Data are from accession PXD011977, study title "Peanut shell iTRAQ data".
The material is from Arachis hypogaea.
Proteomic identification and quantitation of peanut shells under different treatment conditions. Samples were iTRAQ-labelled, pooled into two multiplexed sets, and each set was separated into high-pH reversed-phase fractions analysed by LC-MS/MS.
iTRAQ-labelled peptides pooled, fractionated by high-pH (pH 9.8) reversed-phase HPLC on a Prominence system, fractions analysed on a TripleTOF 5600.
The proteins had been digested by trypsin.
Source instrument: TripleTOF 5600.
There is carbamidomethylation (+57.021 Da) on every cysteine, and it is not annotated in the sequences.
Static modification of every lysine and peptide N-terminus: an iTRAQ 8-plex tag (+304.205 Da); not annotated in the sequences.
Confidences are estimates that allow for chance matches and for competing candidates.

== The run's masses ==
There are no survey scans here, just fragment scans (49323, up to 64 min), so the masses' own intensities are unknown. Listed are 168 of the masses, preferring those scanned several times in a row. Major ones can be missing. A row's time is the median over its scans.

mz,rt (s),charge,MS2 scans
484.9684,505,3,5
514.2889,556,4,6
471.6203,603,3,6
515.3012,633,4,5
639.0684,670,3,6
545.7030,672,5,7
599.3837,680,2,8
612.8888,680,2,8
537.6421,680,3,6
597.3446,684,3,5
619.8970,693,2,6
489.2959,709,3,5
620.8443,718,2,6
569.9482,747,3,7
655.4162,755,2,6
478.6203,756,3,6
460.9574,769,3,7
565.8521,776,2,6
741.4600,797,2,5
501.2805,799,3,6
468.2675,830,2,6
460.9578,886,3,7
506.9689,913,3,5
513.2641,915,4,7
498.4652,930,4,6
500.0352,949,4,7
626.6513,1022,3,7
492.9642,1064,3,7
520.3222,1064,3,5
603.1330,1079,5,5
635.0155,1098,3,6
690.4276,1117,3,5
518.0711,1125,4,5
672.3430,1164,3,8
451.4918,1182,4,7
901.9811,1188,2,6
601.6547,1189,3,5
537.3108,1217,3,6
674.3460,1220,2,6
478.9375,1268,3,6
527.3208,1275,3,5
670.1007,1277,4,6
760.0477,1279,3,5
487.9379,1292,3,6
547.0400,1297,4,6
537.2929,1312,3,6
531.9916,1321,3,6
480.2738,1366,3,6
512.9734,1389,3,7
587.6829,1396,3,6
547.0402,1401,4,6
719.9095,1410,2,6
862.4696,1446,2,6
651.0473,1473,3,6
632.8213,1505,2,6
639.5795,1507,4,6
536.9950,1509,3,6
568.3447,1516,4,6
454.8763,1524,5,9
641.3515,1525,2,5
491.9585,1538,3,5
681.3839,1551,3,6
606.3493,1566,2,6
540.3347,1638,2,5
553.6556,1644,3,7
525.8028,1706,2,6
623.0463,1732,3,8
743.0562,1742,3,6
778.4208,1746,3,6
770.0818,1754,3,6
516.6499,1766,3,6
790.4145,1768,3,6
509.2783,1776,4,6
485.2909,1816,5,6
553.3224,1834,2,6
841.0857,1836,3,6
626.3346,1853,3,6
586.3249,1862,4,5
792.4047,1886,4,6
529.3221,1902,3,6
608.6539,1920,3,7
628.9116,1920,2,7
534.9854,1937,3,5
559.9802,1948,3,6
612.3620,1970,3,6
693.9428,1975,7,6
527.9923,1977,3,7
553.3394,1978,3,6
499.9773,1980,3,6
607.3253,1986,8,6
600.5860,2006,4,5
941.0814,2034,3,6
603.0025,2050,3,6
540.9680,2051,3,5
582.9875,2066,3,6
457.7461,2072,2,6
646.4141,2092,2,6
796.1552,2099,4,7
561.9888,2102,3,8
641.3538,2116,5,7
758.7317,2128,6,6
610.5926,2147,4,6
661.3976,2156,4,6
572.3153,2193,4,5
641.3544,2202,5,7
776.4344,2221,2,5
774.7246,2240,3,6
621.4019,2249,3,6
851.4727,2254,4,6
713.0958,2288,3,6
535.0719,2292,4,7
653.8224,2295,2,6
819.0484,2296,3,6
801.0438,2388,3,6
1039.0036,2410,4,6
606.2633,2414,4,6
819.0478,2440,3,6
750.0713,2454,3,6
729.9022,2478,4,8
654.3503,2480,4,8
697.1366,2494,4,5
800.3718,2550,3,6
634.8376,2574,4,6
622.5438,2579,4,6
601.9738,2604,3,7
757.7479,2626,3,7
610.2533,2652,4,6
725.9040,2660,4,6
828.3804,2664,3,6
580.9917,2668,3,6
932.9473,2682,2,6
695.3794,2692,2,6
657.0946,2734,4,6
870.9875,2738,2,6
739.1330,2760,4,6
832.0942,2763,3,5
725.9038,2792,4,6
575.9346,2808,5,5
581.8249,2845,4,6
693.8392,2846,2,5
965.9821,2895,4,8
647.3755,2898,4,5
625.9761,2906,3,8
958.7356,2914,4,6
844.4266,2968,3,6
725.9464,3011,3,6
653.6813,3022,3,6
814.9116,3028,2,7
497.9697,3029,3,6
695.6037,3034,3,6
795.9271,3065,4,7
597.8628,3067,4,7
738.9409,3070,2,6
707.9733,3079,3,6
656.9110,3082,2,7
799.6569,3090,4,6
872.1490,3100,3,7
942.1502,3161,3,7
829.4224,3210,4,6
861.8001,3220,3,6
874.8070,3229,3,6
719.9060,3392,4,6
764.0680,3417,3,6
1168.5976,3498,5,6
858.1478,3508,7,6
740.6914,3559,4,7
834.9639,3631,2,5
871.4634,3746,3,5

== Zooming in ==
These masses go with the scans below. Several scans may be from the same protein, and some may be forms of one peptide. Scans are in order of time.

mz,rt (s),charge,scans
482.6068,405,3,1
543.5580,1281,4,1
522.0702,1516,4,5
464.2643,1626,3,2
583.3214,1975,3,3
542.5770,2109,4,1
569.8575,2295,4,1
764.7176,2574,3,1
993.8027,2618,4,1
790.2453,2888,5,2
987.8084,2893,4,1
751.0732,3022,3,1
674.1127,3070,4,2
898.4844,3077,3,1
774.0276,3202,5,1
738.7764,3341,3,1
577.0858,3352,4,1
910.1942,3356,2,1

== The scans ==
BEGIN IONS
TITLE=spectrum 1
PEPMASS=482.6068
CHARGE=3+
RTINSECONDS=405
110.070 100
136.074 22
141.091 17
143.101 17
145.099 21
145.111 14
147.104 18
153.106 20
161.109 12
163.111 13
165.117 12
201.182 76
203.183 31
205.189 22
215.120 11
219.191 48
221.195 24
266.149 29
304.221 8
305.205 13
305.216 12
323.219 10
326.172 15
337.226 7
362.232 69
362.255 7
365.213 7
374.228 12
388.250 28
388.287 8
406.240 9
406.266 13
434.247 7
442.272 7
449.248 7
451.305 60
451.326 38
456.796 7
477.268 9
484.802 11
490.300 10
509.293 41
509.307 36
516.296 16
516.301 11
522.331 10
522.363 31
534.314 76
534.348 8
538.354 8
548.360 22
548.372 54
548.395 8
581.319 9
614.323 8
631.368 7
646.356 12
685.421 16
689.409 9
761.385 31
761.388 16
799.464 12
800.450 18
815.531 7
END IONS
Interpretation: GFHDYAK (99%)
Matched peaks: imm(H) at 110.070, imm(Y) at 136.074, tag ion at 305.216, b1 at 362.232, y1 at 451.326, b2 at 509.307, y2 at 522.363, b3 at 646.356, y3 at 685.421, b4 at 761.388, y4 at 800.450

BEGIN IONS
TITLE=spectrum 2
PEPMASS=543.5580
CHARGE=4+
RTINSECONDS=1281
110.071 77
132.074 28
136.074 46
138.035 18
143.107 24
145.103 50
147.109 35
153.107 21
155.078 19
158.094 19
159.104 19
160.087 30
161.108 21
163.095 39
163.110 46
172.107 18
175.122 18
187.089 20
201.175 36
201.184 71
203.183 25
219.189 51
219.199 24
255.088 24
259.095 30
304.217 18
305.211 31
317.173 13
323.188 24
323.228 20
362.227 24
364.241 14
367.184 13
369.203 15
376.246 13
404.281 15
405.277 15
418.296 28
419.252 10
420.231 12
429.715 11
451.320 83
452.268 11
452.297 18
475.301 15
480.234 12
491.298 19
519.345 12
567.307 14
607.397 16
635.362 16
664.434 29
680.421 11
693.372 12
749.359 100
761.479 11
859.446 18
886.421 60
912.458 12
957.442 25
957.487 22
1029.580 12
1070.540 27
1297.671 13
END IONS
Interpretation: VDDDHAIVQIPGGVK (99%)
Matched peaks: imm(H) at 110.071, tag ion at 305.211, b1 at 404.281, y1 at 451.320, y3 at 607.397, y4 at 664.434, b4 at 749.359, y5 at 761.479, b5 at 886.421, b6 at 957.442, b7 at 1070.540, b9 at 1297.671

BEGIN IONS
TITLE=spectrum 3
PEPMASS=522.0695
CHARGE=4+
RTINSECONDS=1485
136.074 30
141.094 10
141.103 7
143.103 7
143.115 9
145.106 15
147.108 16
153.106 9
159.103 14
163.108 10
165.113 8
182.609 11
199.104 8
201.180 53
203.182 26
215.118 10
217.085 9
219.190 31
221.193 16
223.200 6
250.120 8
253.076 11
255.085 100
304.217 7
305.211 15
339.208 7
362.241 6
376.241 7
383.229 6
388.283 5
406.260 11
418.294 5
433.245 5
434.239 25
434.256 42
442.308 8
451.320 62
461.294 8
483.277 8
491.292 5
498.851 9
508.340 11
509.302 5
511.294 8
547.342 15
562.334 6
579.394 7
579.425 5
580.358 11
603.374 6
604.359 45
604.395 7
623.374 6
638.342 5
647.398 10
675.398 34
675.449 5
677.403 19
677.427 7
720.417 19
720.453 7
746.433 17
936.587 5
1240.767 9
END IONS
Interpretation: EIGAAVDELKK (99%)
Matched peaks: tag ion at 305.211, a1 at 406.260, b1 at 434.256, y2^2+ at 442.308, y1 at 451.320, y3^2+ at 498.851, b2 at 547.342, b3 at 604.359, a4 at 647.398, b4 at 675.398, b5 at 746.433, y5 at 1240.767

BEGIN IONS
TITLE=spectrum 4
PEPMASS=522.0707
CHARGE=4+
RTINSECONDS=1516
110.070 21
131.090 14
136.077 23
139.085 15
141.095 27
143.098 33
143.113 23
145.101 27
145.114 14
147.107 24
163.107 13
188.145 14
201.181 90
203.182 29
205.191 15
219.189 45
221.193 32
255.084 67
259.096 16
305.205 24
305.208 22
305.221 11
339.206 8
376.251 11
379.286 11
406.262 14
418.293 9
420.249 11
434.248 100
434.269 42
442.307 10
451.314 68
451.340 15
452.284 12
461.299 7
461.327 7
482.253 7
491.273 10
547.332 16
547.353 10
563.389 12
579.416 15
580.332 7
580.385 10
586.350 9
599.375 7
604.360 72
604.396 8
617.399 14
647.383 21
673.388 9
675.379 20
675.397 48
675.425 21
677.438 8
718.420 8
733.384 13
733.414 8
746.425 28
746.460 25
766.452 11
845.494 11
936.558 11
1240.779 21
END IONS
The same precursor as scan 3. Recurring here: scan 3's b1, b2, b3, b4, b5, y1, y2^2+ and y5.
Interpretation: EIGAAVDELKK (99%)
Matched peaks: tag ion at 305.208, a1 at 406.262, b1 at 434.248, y2^2+ at 442.307, y1 at 451.314, b2 at 547.332, b3-H2O at 586.350, b3 at 604.360, b4 at 675.397, int(ELK) at 675.425, b5 at 746.425, b6 at 845.494, y5 at 1240.779

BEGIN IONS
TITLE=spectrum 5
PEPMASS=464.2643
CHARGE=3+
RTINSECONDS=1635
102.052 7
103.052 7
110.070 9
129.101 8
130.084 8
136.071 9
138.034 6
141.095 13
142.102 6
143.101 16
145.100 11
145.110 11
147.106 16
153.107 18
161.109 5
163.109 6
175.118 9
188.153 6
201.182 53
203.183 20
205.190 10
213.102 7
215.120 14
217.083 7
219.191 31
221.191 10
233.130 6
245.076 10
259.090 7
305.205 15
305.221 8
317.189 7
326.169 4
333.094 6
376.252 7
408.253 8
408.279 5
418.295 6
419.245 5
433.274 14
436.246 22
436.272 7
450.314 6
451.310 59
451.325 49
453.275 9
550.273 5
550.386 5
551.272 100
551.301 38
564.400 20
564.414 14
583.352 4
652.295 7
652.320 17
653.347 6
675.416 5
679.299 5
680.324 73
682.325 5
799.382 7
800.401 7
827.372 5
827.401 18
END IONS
Interpretation: unknown

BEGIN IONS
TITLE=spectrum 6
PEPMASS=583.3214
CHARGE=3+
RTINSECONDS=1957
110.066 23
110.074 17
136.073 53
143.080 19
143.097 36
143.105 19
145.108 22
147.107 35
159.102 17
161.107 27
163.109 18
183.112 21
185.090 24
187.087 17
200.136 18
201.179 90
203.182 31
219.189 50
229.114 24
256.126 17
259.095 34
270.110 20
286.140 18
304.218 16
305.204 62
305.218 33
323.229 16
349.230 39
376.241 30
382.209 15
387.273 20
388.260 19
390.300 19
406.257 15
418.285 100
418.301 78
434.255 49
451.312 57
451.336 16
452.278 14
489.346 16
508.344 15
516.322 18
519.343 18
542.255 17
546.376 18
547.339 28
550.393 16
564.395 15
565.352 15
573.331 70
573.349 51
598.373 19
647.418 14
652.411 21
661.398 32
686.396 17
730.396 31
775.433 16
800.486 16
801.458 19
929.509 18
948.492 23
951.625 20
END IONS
Interpretation: IQDSAENLGEVLR (98%)
Matched peaks: y3 at 387.273, a1 at 390.300, b1 at 418.301, y4 at 516.322, y5 at 573.331, b4-H2O at 730.396, y8 at 929.509, b6 at 948.492

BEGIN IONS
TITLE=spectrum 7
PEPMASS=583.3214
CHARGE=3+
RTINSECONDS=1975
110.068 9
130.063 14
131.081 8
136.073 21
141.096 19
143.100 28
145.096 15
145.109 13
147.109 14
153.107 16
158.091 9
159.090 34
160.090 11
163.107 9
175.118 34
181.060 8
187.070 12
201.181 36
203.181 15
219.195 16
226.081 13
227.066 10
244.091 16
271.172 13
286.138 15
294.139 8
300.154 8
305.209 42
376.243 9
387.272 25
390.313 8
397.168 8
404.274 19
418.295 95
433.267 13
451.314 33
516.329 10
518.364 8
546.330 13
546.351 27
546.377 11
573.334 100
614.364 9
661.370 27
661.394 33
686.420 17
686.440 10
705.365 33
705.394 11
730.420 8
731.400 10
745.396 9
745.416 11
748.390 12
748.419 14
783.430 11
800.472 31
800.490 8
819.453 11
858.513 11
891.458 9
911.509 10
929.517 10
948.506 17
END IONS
The same precursor as scan 6 and at about the same time. The peaks in common include scan 6's b1, b6, y3, y5 and y8.
Interpretation: IQDSAENLGEVLR (99%)
Matched peaks: y1-NH3 at 158.091, y1 at 175.118, int(GE) at 187.070, int(QD) at 244.091, y2-NH3 at 271.172, int(GEV) at 286.138, int(LGE) at 300.154, y3 at 387.272, b1 at 418.295, a2 at 518.364, b2 at 546.351, y5 at 573.334, b3 at 661.394, y6 at 686.420, b4-NH3 at 731.400, b4 at 748.419, y7-NH3 at 783.430, y7 at 800.472, b5 at 819.453, y8-H2O at 911.509, y8 at 929.517, b6 at 948.506

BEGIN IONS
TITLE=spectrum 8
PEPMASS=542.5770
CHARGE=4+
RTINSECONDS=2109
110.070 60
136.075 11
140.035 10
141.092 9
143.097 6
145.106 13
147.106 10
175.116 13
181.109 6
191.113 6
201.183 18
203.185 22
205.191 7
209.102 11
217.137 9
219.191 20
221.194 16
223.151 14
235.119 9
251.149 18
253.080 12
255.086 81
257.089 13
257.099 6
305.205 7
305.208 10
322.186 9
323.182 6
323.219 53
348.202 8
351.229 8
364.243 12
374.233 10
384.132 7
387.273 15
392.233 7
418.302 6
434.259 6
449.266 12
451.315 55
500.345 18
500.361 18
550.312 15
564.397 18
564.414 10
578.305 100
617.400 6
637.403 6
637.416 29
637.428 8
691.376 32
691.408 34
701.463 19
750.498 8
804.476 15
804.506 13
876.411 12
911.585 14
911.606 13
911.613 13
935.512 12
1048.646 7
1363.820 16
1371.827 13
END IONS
Interpretation: SGELLMLAHPLHLK (99%)
Matched peaks: imm(H) at 110.070, tag ion at 305.208, int(LAH) at 322.186, int(HPL) at 348.202, y3^2+ at 351.229, a1 at 364.243, b2 at 449.266, y1 at 451.315, a3 at 550.312, y2 at 564.397, b3 at 578.305, b4 at 691.376, y3 at 701.463, b5 at 804.476, y5 at 911.606, b6 at 935.512, y6 at 1048.646, y9 at 1363.820

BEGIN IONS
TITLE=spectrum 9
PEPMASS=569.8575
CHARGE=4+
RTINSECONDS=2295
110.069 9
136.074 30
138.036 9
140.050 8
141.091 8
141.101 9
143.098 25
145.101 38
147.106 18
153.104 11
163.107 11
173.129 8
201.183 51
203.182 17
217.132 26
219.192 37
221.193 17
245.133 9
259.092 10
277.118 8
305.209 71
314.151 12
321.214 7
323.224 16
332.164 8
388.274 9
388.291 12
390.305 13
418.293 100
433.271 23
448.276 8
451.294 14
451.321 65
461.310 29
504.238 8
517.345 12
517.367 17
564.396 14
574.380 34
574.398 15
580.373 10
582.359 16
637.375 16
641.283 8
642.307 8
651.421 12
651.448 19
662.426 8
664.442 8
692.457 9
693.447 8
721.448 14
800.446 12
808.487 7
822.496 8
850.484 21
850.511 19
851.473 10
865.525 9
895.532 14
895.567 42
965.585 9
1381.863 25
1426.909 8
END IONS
Interpretation: IVGFEVKPFSIK (99%)
Matched peaks: tag ion at 305.209, a1 at 390.305, b1 at 418.293, y5^2+ at 448.276, y1 at 451.321, b2 at 517.367, y2 at 564.396, b3 at 574.380, y3 at 651.421, y6^2+ at 664.442, b4 at 721.448, a5 at 822.496, b5 at 850.484, y5 at 895.567, b7 at 1381.863, y7 at 1426.909

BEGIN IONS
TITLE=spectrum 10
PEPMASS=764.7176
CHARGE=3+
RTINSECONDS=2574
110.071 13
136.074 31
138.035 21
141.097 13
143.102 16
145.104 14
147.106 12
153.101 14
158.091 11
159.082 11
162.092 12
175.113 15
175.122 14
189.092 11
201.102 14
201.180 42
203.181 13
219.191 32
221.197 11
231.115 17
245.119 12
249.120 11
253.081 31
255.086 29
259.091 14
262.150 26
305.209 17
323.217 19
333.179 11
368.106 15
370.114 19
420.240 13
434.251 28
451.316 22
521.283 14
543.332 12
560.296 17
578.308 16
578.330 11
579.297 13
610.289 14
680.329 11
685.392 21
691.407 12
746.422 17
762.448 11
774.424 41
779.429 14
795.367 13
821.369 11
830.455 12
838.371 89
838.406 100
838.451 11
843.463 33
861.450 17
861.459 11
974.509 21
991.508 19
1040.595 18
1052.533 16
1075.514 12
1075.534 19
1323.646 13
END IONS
Interpretation: ESGPVSMTFTIPMYNASR (99%)
Matched peaks: imm(Y) at 136.074, y1-NH3 at 158.091, y1 at 175.122, y2-NH3 at 245.119, y2 at 262.150, tag ion at 305.209, b1 at 434.251, b2 at 521.283, b3-H2O at 560.296, b3 at 578.308, y5 at 610.289, b5 at 774.424, y7-NH3 at 821.369, y7 at 838.371, b6-H2O at 843.463, b6 at 861.459, b7-H2O at 974.509, y9 at 1052.533, b8-H2O at 1075.534, b10-H2O at 1323.646

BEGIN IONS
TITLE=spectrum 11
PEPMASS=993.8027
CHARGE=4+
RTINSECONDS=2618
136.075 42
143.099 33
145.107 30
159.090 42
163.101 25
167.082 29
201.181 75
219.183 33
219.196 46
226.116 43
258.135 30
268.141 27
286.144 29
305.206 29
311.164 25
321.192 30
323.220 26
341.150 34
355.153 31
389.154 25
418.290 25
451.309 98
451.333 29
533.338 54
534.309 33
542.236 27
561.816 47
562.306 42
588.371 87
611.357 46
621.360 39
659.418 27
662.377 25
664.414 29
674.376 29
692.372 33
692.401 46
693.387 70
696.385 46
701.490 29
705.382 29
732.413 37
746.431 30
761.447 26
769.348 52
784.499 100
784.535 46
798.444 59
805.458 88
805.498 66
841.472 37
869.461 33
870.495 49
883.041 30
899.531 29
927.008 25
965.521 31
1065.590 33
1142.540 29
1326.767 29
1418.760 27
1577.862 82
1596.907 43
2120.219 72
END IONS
Interpretation: IDQAHPVGVTSVSWAPSTAPGALVGSGLLDPVHK (90%)
Matched peaks: imm(W) at 159.090, b1 at 418.290, b8^2+ at 561.816, y2 at 588.371, b9^2+ at 611.357, b11-H2O^2+ at 696.385, b11^2+ at 705.382, b4 at 732.413, y12-NH3^2+ at 761.447, y4 at 784.499, b13^2+ at 798.444, y13^2+ at 805.498, b5 at 869.461, y5 at 899.531, b15^2+ at 927.008, b7 at 1065.590, y10 at 1326.767, b13-H2O at 1577.862, y19 at 2120.219

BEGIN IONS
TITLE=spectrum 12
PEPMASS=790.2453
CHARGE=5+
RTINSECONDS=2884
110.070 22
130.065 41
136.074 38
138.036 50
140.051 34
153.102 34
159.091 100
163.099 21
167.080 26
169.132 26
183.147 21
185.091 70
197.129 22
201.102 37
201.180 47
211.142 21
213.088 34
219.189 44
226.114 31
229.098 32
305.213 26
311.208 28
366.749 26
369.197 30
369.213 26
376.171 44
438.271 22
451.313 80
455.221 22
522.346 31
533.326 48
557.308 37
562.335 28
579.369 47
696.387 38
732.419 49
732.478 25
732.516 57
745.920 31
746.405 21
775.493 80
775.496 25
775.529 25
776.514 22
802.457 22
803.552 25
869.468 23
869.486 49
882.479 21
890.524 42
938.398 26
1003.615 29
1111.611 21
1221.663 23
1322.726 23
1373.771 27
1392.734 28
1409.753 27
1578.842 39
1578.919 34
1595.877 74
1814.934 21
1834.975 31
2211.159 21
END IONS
Interpretation: IDQAHPVGVTSVSWAPSTAPGALVGAGLLDPVQK (90%)
Matched peaks: imm(H) at 110.070, imm(W) at 159.091, tag ion at 305.213, int(PGALV) at 438.271, y1 at 451.313, b2 at 533.326, y2 at 579.369, b11-H2O^2+ at 696.387, b4 at 732.419, b12-H2O^2+ at 745.920, b12-NH3^2+ at 746.405, y4 at 775.496, b5 at 869.486, b14-H2O^2+ at 882.479, y5 at 890.524, y6 at 1003.615, b10 at 1322.726, b11-NH3 at 1392.734, b11 at 1409.753, b13-NH3 at 1578.842, b13 at 1595.877, b15-H2O at 1834.975

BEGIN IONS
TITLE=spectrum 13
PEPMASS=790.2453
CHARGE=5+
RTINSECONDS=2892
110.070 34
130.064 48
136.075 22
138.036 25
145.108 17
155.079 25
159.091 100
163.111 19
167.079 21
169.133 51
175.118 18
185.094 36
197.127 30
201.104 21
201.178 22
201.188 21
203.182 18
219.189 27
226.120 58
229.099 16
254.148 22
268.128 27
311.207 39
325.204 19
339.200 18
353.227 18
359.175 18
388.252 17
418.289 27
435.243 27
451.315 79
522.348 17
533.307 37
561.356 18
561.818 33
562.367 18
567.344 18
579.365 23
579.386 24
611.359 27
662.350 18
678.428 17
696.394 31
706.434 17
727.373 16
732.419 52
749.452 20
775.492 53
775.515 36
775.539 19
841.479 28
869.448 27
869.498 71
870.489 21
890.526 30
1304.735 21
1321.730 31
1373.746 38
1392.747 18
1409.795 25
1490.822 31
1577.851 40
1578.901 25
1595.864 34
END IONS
Same precursor as scan 12 and at about the same time. The peaks in common include scan 12's b4, b13, y1, y4 and y5.
Interpretation: IDQAHPVGVTSVSWAPSTAPGALVGAGLLDPVQK (90%)
Matched peaks: imm(H) at 110.070, imm(W) at 159.091, int(APG) at 226.120, int(PGAL) at 339.200, y4^2+ at 388.252, b1 at 418.289, b5^2+ at 435.243, y1 at 451.315, b7^2+ at 533.307, b8^2+ at 561.818, y2 at 579.386, b9^2+ at 611.359, b11-H2O^2+ at 696.394, b4 at 732.419, y4 at 775.492, y5 at 890.526, b10-H2O at 1304.735, b11-NH3 at 1392.747, b11 at 1409.795, b12-H2O at 1490.822, b13-H2O at 1577.851, b13 at 1595.864

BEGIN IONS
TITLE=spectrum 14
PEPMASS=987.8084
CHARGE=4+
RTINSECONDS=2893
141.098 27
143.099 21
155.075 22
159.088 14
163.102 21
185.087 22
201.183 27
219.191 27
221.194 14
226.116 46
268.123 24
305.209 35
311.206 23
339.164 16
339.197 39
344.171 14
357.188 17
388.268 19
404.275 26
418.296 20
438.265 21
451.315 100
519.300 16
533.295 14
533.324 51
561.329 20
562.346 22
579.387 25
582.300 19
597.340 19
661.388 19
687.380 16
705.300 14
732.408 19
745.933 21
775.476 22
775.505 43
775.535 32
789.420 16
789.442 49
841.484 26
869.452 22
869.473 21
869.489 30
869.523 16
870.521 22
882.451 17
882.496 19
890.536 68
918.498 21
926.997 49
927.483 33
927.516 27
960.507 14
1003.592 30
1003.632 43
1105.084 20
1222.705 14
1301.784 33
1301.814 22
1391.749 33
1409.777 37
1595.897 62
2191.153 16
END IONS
Interpretation: IDQAHPVGVTSVSWAPSTAPGALVGAGLLDPVQK with an M+1 precursor (90%)
Matched peaks: b1 at 418.296, y1 at 451.315, b7^2+ at 533.295, b2 at 533.324, y2-NH3 at 562.346, y2 at 579.387, b3 at 661.388, b4 at 732.408, y4 at 775.505, b13-H2O^2+ at 789.442, a5 at 841.484, b5 at 869.473, y5 at 890.536, b15-NH3^2+ at 918.498, b15^2+ at 926.997, y6 at 1003.592, b19^2+ at 1105.084, y10 at 1301.784, b11-H2O at 1391.749, b11 at 1409.777, b13 at 1595.897, b19-H2O at 2191.153

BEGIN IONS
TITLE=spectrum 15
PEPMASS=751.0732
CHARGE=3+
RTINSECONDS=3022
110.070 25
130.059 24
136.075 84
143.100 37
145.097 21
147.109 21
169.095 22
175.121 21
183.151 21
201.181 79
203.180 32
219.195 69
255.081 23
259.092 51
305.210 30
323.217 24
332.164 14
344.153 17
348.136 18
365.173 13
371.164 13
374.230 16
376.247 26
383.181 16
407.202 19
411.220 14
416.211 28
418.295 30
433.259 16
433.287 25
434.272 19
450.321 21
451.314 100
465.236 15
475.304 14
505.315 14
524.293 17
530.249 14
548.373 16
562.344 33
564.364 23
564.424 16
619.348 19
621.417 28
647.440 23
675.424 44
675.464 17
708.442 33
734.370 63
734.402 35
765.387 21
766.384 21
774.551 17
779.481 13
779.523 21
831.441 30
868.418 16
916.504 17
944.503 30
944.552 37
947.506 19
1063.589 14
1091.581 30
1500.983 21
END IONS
Interpretation: QWDPIFMSYASGLK (99%)
Matched peaks: imm(Y) at 136.075, tag ion at 305.210, b1 at 433.259, y1 at 451.314, b2 at 619.348, y3 at 621.417, y4 at 708.442, b3 at 734.370, y5 at 779.481, b4 at 831.441, a5 at 916.504, b5 at 944.503, b6 at 1091.581

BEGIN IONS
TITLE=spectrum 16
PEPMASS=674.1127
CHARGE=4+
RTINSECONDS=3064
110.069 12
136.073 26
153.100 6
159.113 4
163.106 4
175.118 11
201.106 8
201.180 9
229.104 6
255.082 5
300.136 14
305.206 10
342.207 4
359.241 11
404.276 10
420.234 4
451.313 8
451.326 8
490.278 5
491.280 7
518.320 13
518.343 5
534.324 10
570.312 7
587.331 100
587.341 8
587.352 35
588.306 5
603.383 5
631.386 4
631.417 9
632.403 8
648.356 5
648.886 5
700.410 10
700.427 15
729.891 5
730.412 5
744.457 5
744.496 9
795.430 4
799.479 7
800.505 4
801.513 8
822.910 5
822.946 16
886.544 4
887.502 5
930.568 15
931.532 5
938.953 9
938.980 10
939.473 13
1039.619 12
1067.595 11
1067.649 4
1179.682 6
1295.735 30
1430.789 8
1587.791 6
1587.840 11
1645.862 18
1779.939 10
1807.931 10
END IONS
Interpretation: VNLIGEHIDYEGYSVLPMAIR (99%)
Matched peaks: imm(H) at 110.069, imm(Y) at 136.073, y1 at 175.118, int(PMA) at 300.136, y3 at 359.241, b1 at 404.276, y4 at 490.278, b2 at 518.320, y5-NH3 at 570.312, y5 at 587.331, b3 at 631.417, b9^2+ at 648.356, y6 at 700.410, b10^2+ at 729.891, b4 at 744.496, y7 at 799.479, b5 at 801.513, b12^2+ at 822.946, b6 at 930.568, b14-H2O^2+ at 938.980, b14-NH3^2+ at 939.473, a7 at 1039.619, b7 at 1067.595, b9 at 1295.735, b11 at 1587.840, b13 at 1807.931

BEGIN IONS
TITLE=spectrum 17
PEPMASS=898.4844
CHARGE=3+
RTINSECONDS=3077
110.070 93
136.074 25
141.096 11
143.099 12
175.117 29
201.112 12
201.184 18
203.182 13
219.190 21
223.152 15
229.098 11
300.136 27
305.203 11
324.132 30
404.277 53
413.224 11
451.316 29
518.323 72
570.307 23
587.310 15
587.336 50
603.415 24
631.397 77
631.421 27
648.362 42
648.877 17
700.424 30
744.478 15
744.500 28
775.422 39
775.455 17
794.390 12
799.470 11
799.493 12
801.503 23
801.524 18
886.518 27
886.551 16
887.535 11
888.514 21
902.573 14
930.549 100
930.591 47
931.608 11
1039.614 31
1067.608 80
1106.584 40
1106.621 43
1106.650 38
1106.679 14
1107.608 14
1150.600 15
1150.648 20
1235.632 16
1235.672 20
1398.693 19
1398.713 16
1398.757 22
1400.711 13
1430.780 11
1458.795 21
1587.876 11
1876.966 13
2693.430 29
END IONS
Same neutral mass as scan 16, at another charge and at about the same time. Recurring here: that scan's b5, b6, b7, b9^2+, y1, y5, y6 and y7.
Interpretation: VNLIGEHIDYEGYSVLPMAIR (99%)
Matched peaks: imm(H) at 110.070, imm(Y) at 136.074, y1 at 175.117, int(PMA) at 300.136, int(GEH) at 324.132, b1 at 404.277, int(LPMA) at 413.224, b2 at 518.323, y5-NH3 at 570.307, y5 at 587.336, a3 at 603.415, b3 at 631.397, b9^2+ at 648.362, y6 at 700.424, b4 at 744.500, y7 at 799.493, b5 at 801.524, y8 at 886.518, b6 at 930.549, a7 at 1039.614, b7 at 1067.608, y10 at 1106.621, y11 at 1235.632, y12 at 1398.713, b10 at 1458.795, b14-H2O at 1876.966, precursor at 2693.430

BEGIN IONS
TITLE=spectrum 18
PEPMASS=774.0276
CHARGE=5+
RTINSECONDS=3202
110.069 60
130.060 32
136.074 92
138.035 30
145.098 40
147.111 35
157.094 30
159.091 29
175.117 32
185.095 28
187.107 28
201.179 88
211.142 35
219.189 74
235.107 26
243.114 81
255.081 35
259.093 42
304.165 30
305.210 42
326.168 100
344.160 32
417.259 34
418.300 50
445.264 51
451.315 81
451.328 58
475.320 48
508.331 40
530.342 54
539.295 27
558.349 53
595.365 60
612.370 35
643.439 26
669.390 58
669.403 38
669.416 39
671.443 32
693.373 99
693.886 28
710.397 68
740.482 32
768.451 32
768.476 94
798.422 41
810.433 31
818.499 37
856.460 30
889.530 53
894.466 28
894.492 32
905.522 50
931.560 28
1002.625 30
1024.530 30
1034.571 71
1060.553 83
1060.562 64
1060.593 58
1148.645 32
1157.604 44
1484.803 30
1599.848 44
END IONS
Interpretation: LGHGVYEPLDVNLLPPLHLIYAENPSDSGK (99%)
Matched peaks: imm(H) at 110.069, imm(Y) at 136.074, tag ion at 305.210, int(PLD) at 326.168, b1 at 418.300, y1 at 451.315, b2 at 475.320, y2 at 508.331, y3 at 595.365, b3 at 612.370, b4 at 669.403, b10^2+ at 693.373, y4 at 710.397, b5 at 768.476, b13^2+ at 856.460, y6 at 894.492, b7 at 1060.562, b8 at 1157.604, b11 at 1484.803

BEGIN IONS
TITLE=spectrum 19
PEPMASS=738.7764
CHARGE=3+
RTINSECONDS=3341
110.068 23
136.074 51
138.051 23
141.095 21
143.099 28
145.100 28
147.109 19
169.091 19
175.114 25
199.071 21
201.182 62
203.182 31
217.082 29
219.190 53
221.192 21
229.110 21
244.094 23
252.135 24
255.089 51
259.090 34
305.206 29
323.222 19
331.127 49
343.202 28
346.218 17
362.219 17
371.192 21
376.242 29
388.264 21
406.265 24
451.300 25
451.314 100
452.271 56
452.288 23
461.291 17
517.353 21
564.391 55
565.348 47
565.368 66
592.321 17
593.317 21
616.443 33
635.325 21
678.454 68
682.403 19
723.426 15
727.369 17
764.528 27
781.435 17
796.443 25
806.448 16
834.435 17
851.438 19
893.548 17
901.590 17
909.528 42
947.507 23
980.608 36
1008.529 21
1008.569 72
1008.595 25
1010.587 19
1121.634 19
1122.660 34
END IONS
Interpretation: FLISQDLLSESLLK (99%)
Matched peaks: int(SQD) at 331.127, y1 at 451.314, b1 at 452.288, b2 at 565.368, b3 at 678.454, y4 at 764.528, b5 at 893.548, y6 at 980.608, b6 at 1008.569, b7 at 1121.634

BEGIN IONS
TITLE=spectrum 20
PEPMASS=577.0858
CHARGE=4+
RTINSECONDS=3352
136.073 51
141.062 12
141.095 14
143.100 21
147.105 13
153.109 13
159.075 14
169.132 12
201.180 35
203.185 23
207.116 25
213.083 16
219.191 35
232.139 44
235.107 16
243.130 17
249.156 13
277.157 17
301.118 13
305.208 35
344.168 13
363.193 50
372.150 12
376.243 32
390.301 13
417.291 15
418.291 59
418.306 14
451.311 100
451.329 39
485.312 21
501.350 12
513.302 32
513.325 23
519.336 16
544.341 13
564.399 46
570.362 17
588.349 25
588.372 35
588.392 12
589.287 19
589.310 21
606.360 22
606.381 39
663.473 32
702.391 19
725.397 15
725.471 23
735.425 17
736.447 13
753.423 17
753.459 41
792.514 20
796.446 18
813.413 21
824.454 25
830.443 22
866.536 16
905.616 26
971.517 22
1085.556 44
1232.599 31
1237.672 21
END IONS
Interpretation: LTSFLGGN(deam)AAYLEVLK (85%)
Matched peaks: imm(Y) at 136.073, a1 at 390.301, b1 at 418.291, y1 at 451.311, b2 at 519.336, y2 at 564.399, y7^2+ at 570.362, b3-H2O at 588.372, b3 at 606.381, y3 at 663.473, b4-H2O at 735.425, b4 at 753.459, y4 at 792.514, b5 at 866.536, b10 at 1237.672

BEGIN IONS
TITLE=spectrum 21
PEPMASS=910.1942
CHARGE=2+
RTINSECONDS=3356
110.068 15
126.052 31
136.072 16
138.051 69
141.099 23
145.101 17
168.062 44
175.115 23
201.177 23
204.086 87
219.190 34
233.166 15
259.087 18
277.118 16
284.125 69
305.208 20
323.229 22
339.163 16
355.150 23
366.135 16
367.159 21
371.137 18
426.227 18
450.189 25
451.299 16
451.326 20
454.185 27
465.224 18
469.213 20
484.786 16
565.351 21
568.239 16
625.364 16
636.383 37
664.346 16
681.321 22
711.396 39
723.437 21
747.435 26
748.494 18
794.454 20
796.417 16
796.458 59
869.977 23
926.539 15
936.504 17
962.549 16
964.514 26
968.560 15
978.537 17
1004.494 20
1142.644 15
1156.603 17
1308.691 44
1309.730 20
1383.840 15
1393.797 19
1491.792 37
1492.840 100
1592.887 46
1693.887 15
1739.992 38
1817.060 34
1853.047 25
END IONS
Interpretation: not identified

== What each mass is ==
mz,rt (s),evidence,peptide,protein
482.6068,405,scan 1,GFHDYAK,Galactokinase (A0A445EM30)
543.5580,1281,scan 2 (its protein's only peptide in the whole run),VDDDHAIVQIPGGVK,rRNA biogenesis protein RRP5 (A0A445E5L4) (rests on one peptide)
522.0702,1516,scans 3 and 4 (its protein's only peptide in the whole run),EIGAAVDELKK,asparagine--tRNA ligase (A0A444YZE4) (rests on one peptide)
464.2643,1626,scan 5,not assigned,-
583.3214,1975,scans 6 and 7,IQDSAENLGEVLR,Transmembrane 9 superfamily member (A0A444X5Y2)
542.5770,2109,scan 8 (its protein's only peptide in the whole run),SGELLMLAHPLHLK,"glucan endo-1,3-beta-D-glucosidase (A0A445DBB9) (rests on one peptide)"
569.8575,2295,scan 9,IVGFEVKPFSIK,Transmembrane 9 superfamily member (A0A444X5Y2)
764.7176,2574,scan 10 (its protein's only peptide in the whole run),ESGPVSMTFTIPMYNASR,MHD domain-containing protein (A0A445CGF4) (rests on one peptide)
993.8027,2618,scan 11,IDQAHPVGVTSVSWAPSTAPGALVGSGLLDPVHK,Phosphatidate cytidylyltransferase (A0A445C3C3)
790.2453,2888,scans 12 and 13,IDQAHPVGVTSVSWAPSTAPGALVGAGLLDPVQK,a variant or close relative of Phosphatidate cytidylyltransferase (A0A445C3C3)
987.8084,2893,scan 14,IDQAHPVGVTSVSWAPSTAPGALVGAGLLDPVQK with an M+1 precursor,a variant or close relative of Phosphatidate cytidylyltransferase (A0A445C3C3)
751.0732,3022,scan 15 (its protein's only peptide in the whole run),QWDPIFMSYASGLK,Glycosyltransferase (A0A445C2J7) (rests on one peptide)
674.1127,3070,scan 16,VNLIGEHIDYEGYSVLPMAIR,Galactokinase (A0A445EM30)
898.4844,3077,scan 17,VNLIGEHIDYEGYSVLPMAIR,Galactokinase (A0A445EM30)
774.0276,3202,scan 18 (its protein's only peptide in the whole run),LGHGVYEPLDVNLLPPLHLIYAENPSDSGK,glucuronokinase (A0A445D481) (rests on one peptide)
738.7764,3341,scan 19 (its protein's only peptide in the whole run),FLISQDLLSESLLK,Nudix hydrolase domain-containing protein (A0A445DL13) (rests on one peptide)
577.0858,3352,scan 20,LTSFLGGN(deam)AAYLEVLK,Galactokinase (A0A445EM30)
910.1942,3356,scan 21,not assigned,-

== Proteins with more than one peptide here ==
- Scans 1, 16, 17 and 20: 3 peptides of Galactokinase (Ahy_A01g001101, A0A445EM30). These scans cover residues 57-77, 133-139 and 340-355 of its 497 residues.
- Scans 6, 7 and 9: 2 peptides of Transmembrane 9 superfamily member (Ahy_B10g104621, A0A444X5Y2). These scans cover residues 71-83 and 195-206 of its 639 residues.
- Scans 11, 12, 13 and 14: 2 peptides of Phosphatidate cytidylyltransferase (Ahy_A07g031246, A0A445C3C3) or of its close relatives.